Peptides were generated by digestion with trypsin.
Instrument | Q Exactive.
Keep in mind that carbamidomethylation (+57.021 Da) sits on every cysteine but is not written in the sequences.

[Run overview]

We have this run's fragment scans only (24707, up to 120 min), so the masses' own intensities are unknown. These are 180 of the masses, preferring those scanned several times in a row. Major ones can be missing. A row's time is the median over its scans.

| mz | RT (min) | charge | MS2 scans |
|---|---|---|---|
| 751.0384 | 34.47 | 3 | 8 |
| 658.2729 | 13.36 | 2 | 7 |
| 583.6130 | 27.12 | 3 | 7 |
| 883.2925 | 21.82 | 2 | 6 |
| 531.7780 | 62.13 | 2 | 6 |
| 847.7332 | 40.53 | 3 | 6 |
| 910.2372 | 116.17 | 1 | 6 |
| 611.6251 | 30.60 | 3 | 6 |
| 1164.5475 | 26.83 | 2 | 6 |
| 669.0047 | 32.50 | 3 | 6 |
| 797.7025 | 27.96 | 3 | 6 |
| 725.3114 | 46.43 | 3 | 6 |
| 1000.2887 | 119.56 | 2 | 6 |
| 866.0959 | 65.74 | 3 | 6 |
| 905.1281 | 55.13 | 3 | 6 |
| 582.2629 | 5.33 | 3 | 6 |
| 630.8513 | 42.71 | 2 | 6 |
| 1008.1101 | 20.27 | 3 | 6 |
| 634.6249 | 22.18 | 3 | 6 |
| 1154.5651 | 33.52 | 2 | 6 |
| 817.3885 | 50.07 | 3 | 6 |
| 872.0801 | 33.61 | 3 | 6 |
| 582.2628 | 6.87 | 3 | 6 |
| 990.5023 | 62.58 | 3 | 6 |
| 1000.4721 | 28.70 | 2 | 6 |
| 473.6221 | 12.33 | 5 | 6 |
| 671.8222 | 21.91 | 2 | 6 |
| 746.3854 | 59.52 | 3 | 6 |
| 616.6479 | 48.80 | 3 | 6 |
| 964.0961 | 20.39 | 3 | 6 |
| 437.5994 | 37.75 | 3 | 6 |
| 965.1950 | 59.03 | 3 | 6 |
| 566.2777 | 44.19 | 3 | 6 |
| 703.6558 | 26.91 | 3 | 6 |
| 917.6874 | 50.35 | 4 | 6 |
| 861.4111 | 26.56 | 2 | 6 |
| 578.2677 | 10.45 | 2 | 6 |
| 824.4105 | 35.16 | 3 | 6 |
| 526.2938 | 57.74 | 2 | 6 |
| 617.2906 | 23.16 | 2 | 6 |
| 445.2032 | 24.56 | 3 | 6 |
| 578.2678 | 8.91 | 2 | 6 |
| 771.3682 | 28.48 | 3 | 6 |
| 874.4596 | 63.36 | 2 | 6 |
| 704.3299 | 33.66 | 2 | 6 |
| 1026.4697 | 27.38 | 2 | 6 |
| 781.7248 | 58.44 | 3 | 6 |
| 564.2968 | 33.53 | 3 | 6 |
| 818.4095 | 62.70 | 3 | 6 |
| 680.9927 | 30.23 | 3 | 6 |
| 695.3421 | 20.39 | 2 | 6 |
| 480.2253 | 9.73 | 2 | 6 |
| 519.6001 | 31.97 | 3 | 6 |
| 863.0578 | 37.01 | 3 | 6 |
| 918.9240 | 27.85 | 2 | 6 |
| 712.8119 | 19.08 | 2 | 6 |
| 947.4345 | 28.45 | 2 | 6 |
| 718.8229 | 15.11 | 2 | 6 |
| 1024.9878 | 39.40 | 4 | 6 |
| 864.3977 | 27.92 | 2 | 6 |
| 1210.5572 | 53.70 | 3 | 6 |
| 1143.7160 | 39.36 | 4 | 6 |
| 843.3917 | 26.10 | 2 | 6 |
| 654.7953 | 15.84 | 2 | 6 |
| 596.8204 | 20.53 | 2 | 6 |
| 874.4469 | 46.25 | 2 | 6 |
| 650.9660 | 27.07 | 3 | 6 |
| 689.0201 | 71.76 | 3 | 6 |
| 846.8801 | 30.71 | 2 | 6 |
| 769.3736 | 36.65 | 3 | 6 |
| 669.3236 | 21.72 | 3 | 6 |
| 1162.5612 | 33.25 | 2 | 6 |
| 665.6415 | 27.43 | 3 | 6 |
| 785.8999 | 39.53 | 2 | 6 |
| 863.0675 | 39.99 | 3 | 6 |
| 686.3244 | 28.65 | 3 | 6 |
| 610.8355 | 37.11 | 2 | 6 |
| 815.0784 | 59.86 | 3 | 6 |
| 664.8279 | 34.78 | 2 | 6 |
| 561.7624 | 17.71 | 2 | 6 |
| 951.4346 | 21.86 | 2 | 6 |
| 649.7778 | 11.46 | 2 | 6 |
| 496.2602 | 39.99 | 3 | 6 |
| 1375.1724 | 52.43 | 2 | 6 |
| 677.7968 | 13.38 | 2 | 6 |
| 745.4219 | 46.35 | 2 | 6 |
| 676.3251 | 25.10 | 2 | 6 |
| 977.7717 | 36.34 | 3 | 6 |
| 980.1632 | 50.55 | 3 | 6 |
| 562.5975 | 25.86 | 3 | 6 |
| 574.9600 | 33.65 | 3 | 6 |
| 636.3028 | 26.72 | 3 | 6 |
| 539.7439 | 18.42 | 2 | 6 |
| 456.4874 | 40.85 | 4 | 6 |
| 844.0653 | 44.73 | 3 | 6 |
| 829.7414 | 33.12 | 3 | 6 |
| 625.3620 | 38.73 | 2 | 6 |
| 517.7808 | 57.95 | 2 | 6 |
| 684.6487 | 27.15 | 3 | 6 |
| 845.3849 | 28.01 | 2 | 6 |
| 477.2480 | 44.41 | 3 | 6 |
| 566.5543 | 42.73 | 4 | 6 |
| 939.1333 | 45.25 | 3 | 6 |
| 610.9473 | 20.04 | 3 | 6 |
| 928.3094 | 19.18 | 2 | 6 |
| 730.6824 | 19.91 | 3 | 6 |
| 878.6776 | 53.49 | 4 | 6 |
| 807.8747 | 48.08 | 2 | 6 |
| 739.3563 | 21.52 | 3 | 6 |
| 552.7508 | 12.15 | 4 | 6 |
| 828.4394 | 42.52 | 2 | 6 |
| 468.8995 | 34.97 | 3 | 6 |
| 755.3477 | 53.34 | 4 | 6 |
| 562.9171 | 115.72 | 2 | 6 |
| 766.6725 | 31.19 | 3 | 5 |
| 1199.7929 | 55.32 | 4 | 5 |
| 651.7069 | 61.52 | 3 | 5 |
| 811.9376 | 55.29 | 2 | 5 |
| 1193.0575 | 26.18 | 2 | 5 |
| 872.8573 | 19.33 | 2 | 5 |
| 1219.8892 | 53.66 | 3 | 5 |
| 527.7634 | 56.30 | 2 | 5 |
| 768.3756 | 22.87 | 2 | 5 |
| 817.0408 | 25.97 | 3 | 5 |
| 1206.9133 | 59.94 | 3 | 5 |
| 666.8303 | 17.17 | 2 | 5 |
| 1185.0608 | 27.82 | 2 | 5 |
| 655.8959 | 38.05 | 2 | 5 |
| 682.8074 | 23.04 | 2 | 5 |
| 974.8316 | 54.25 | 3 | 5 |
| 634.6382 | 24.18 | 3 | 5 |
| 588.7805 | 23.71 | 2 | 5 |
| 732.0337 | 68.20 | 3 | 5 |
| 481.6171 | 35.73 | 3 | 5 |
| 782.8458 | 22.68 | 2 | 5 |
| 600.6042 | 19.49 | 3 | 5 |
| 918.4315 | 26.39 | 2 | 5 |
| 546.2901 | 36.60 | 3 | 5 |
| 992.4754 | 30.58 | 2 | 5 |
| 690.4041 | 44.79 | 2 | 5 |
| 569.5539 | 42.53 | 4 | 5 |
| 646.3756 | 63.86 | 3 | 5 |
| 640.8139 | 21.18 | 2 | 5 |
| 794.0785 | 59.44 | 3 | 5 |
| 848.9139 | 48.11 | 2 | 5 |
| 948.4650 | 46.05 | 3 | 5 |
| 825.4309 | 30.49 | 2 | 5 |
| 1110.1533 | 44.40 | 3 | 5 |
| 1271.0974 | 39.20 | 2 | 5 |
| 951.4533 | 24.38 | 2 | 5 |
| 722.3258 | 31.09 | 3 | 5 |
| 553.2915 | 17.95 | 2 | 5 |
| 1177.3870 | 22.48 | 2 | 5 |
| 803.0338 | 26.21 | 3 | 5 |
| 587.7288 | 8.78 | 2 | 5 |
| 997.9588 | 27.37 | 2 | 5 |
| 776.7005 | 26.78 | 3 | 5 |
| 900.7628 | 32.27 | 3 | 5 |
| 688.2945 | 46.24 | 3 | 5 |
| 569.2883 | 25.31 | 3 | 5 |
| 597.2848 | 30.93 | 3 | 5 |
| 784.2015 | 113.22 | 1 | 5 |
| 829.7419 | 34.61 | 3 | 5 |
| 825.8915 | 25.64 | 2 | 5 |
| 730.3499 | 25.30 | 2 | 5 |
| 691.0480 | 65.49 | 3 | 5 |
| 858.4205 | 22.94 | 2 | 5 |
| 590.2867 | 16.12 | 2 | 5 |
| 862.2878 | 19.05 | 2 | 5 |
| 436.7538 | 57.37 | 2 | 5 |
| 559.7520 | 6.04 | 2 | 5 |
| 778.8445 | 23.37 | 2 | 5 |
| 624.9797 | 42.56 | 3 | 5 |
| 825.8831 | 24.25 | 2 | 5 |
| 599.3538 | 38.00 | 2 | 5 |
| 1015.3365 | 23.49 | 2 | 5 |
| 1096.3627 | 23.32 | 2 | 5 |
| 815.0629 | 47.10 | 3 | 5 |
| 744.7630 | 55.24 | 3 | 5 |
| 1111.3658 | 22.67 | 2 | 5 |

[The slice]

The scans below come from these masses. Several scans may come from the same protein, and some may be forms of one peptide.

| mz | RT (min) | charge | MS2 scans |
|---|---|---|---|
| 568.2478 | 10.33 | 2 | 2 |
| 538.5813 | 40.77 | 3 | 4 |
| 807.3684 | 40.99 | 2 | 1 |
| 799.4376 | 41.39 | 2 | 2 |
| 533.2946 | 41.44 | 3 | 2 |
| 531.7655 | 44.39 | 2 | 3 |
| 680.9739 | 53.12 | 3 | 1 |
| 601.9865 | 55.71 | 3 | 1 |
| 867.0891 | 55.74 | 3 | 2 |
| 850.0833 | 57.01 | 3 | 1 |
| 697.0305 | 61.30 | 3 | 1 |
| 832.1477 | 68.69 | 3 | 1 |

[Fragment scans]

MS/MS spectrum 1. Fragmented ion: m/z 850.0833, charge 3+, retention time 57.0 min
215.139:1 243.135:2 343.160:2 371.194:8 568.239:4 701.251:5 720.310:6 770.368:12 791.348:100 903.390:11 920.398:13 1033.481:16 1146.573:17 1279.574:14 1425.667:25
Peak assignments: 215.139 a2 | 243.135 b2 | 343.160 int(NDL) | 371.194 b3 | 791.348 y6 | 920.398 y7 | 1033.481 y8 | 1146.573 y9
Rank 1: IEQVVNDLNVYDILEPCYHSK 90%

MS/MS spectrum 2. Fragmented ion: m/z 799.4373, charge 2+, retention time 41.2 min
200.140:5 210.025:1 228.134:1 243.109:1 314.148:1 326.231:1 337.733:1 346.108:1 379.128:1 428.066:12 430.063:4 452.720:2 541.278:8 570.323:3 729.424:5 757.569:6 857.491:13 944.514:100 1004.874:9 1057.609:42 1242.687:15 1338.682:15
Peak assignments: 200.140 a2 | 228.134 b2 | 243.109 int(QN) | 314.148 int(QNA) | 541.278 b5 | 729.424 y7 | 857.491 y9 | 944.514 y10 | 1057.609 y11 | 1242.687 y13 | 1338.682 b14
Rank 1: NIQNAISGAGLGNQIK 90%

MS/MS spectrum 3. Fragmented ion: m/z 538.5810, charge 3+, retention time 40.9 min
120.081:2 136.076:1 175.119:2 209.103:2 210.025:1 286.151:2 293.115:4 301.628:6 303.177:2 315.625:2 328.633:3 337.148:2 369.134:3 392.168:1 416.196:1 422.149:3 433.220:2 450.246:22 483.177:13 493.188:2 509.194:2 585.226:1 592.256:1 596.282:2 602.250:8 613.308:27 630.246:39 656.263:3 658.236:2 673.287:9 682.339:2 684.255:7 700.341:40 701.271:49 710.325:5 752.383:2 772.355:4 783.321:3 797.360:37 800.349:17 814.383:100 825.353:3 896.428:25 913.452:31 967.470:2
Peak assignments: 120.081 immonium F | 136.076 immonium Y | 175.119 y1 | 209.103 b2 | 286.151 y2-NH3 | 303.177 y2 | 315.625 b5^2+ | 369.134 b3 | 392.168 b7-NH3^2+ | 422.149 int(CNF) | 433.220 y3-NH3 | 450.246 y3 | 483.177 b4 | 493.188 int(CNFA) | 596.282 y4-NH3 | 602.250 a5 | 613.308 y4 | 630.246 b5 | 684.255 b6-NH3 | 700.341 y5 | 772.355 a7 | 783.321 b7-NH3 | 797.360 y6-NH3 | 800.349 b7 | 814.383 y6 | 896.428 y7-NH3 | 913.452 y7 | 967.470 y8-NH3
Rank 1: AHCNFAVNSYFQR 99%

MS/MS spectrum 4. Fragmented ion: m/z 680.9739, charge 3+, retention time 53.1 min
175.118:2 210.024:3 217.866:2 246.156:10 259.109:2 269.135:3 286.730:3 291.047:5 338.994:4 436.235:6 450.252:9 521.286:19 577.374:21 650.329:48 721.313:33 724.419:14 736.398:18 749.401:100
Peak assignments: 175.118 y1 | 450.252 y4 | 521.286 y5 | 650.329 y6 | 749.401 y7
Rank 1: VGDASNACEGSMIVEAFAGR 90%

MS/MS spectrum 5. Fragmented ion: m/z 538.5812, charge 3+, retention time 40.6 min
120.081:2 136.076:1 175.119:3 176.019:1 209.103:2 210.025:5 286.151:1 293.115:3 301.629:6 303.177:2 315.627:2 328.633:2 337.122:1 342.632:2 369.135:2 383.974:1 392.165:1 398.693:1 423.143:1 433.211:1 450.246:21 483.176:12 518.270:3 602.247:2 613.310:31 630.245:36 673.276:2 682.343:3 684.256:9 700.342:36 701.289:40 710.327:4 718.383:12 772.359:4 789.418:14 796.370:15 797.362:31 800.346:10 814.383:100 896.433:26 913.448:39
Same precursor as scan 3 and at about the same time. Recurring here: that scan's b7, y1, y2, y3, y4, y5, y6 and y7.
Peak assignments: 120.081 immonium F | 136.076 immonium Y | 175.119 y1 | 209.103 b2 | 286.151 y2-NH3 | 303.177 y2 | 315.627 b5^2+ | 342.632 b6-NH3^2+ | 369.135 b3 | 392.165 b7-NH3^2+ | 398.693 y6-H2O^2+ | 450.246 y3 | 483.176 b4 | 602.247 a5 | 613.310 y4 | 630.245 b5 | 684.256 b6-NH3 | 700.342 y5 | 701.289 b6 | 772.359 a7 | 796.370 y6-H2O | 797.362 y6-NH3 | 800.346 b7 | 814.383 y6 | 896.433 y7-NH3 | 913.448 y7
Rank 1: AHCNFAVNSYFQR 99%

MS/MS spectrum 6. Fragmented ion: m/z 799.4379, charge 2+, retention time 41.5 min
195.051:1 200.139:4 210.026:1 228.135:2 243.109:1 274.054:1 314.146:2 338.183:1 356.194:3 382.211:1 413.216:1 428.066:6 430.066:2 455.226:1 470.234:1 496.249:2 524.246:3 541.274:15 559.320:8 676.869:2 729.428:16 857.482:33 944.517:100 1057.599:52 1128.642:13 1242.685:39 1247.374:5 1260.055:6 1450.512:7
The same precursor as scan 2 and at about the same time. Shared peaks include that scan's b2, b5, y7, y9, y10, y11 and y13.
Peak assignments: 200.139 a2 | 228.135 b2 | 243.109 int(QN) | 314.146 int(QNA) | 338.183 b3-H2O | 356.194 b3 | 413.216 int(LGNQ) | 470.234 b4 | 524.246 b5-NH3 | 541.274 b5 | 559.320 y5 | 676.869 y14-H2O^2+ | 729.428 y7 | 857.482 y9 | 944.517 y10 | 1057.599 y11 | 1128.642 y12 | 1242.685 y13
Rank 1: NIQNAISGAGLGNQIK 99%

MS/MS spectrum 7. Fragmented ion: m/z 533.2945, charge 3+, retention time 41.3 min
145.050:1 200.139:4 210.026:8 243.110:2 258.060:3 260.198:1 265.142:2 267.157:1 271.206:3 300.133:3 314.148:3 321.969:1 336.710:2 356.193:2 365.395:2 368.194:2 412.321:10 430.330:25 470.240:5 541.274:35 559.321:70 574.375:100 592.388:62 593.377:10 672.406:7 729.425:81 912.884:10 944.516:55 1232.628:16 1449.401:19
The same neutral mass as scan 6, at another charge and at about the same time. Recurring here: scan 6's b3, b4, b5, y5, y7 and y10.
Peak assignments: 200.139 a2 | 243.110 int(QN) | 260.198 y2 | 300.133 int(GNQ) | 314.148 int(QNA) | 336.710 y6^2+ | 356.193 b3 | 470.240 b4 | 541.274 b5 | 559.321 y5 | 672.406 y6 | 729.425 y7 | 944.516 y10
Rank 1: NIQNAISGAGLGNQIK 99%

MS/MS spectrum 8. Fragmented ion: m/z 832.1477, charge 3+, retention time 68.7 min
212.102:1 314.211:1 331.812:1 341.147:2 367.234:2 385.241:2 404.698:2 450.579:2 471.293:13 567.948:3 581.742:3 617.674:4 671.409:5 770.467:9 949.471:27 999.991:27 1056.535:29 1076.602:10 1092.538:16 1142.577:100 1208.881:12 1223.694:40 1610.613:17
Peak assignments: 341.147 int(PNE) | 471.293 y4 | 671.409 y6 | 770.467 y7 | 1223.694 y11
Rank 1: LILANNFLTGTIPNELVSLPNLK 60%

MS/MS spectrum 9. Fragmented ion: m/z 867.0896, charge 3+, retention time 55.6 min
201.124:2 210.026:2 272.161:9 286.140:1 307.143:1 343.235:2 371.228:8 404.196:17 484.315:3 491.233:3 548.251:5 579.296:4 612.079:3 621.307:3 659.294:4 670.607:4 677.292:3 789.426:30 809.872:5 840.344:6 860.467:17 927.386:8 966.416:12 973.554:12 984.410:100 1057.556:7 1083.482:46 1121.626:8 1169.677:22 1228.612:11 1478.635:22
Peak assignments: 201.124 b2 | 272.161 b3 | 307.143 y2 | 343.235 a4 | 371.228 b4 | 404.196 y3 | 484.315 b5 | 491.233 y4 | 548.251 y5 | 659.294 y6-H2O | 677.292 y6 | 840.344 y7 | 927.386 y8 | 966.416 y9-H2O | 984.410 y9 | 1083.482 y10 | 1121.626 b12 | 1478.635 y13
Rank 1: SLAVIGPNANLAYTMVGSYEGSPCK 99%

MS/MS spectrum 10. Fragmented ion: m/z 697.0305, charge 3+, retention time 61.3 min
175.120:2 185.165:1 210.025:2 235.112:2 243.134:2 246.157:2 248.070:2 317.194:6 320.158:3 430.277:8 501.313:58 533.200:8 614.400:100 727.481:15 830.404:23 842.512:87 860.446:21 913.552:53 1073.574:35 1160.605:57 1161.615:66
Peak assignments: 175.120 y1 | 243.134 b2 | 246.157 y2 | 248.070 int(SC) | 317.194 y3 | 430.277 y4 | 501.313 y5 | 614.400 y6 | 727.481 y7 | 830.404 b8 | 842.512 y8 | 913.552 y9 | 1073.574 y10 | 1160.605 y11 | 1161.615 y11 M+1
Rank 1: LEASCLGVVSCADILALAAR 99%

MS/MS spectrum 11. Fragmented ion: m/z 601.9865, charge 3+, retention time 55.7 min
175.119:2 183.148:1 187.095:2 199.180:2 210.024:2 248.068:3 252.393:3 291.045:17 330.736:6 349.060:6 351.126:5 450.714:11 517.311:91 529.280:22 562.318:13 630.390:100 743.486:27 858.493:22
Peak assignments: 175.119 y1 | 248.068 int(SC) | 517.311 y5 | 529.280 b5 | 630.390 y6 | 743.486 y7 | 858.493 y8
Rank 1: VCLGVVSCADILAVTAR 90%

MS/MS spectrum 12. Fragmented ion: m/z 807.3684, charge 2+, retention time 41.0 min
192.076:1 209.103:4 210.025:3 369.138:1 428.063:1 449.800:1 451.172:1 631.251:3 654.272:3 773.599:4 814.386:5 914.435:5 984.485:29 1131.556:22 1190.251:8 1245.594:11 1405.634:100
The same neutral mass as scan 5, at another charge and at about the same time. Shared peaks include that scan's b2, b3 and y6.
Peak assignments: 209.103 b2 | 369.138 b3 | 814.386 y6 | 984.485 y8 | 1131.556 y9 | 1245.594 y10 | 1405.634 y11
Rank 1: AHCNFAVNSYFQR 90%

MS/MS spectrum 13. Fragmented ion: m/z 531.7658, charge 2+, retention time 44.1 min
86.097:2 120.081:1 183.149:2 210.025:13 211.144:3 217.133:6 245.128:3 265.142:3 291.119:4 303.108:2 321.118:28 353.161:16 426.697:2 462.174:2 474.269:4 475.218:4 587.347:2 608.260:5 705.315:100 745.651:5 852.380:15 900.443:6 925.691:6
Peak assignments: 86.097 immonium L/I | 120.081 immonium F | 183.149 a2 | 211.144 b2 | 217.133 int(PF-CO) | 245.128 int(PF) | 353.161 y5^2+ | 426.697 y6^2+ | 475.218 y7^2+ | 608.260 y4 | 705.315 y5 | 852.380 y6
Rank 1: IPFPCLCR 99%

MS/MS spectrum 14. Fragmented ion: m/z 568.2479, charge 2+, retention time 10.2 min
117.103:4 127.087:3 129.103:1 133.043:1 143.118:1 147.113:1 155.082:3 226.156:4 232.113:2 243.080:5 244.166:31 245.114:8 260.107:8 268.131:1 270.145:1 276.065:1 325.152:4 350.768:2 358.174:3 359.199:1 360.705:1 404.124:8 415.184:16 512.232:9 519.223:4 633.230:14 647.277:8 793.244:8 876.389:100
Peak assignments: 129.103 y1-H2O | 133.043 immonium C(cam) | 147.113 y1 | 226.156 y2-H2O | 232.113 a2 | 244.166 y2 | 260.107 b2 | 276.065 int(CD) | 358.174 int(TQQ) | 359.199 y3 | 404.124 int(QCD) | 519.223 y4 | 647.277 y5 | 876.389 y7
Rank 1: VCTQQCDPK 99%

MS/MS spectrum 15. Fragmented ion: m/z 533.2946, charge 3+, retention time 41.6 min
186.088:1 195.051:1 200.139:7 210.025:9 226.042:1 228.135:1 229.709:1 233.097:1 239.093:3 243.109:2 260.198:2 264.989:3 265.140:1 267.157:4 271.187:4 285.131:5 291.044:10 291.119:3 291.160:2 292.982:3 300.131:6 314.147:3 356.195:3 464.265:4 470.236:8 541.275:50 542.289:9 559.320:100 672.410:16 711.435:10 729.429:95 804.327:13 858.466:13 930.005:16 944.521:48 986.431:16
The same precursor as scan 7 and at about the same time. Recurring here: that scan's b3, b4, b5, y2, y5, y6, y7 and y10.
Peak assignments: 186.088 int(NA) | 200.139 a2 | 228.135 b2 | 243.109 int(QN) | 260.198 y2 | 300.131 int(GNQ) | 314.147 int(QNA) | 356.195 b3 | 470.236 b4 | 541.275 b5 | 542.289 y5-NH3 | 559.320 y5 | 672.410 y6 | 729.429 y7 | 944.521 y10
Rank 1: NIQNAISGAGLGNQIK 99%

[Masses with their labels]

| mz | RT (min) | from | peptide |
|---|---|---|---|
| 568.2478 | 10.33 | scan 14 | VCTQQCDPK |
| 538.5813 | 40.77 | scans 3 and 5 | AHCNFAVNSYFQR |
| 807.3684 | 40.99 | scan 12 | AHCNFAVNSYFQR |
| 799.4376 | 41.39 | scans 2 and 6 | NIQNAISGAGLGNQIK |
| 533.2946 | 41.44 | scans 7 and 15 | NIQNAISGAGLGNQIK |
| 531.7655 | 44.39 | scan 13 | IPFPCLCR |
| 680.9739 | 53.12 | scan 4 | VGDASNACEGSMIVEAFAGR |
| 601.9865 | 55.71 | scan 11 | VCLGVVSCADILAVTAR |
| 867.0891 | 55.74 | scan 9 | SLAVIGPNANLAYTMVGSYEGSPCK |
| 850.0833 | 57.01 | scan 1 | IEQVVNDLNVYDILEPCYHSK |
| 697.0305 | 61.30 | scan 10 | LEASCLGVVSCADILALAAR |
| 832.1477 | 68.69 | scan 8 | LILANNFLTGTIPNELVSLPNLK (uncertain) |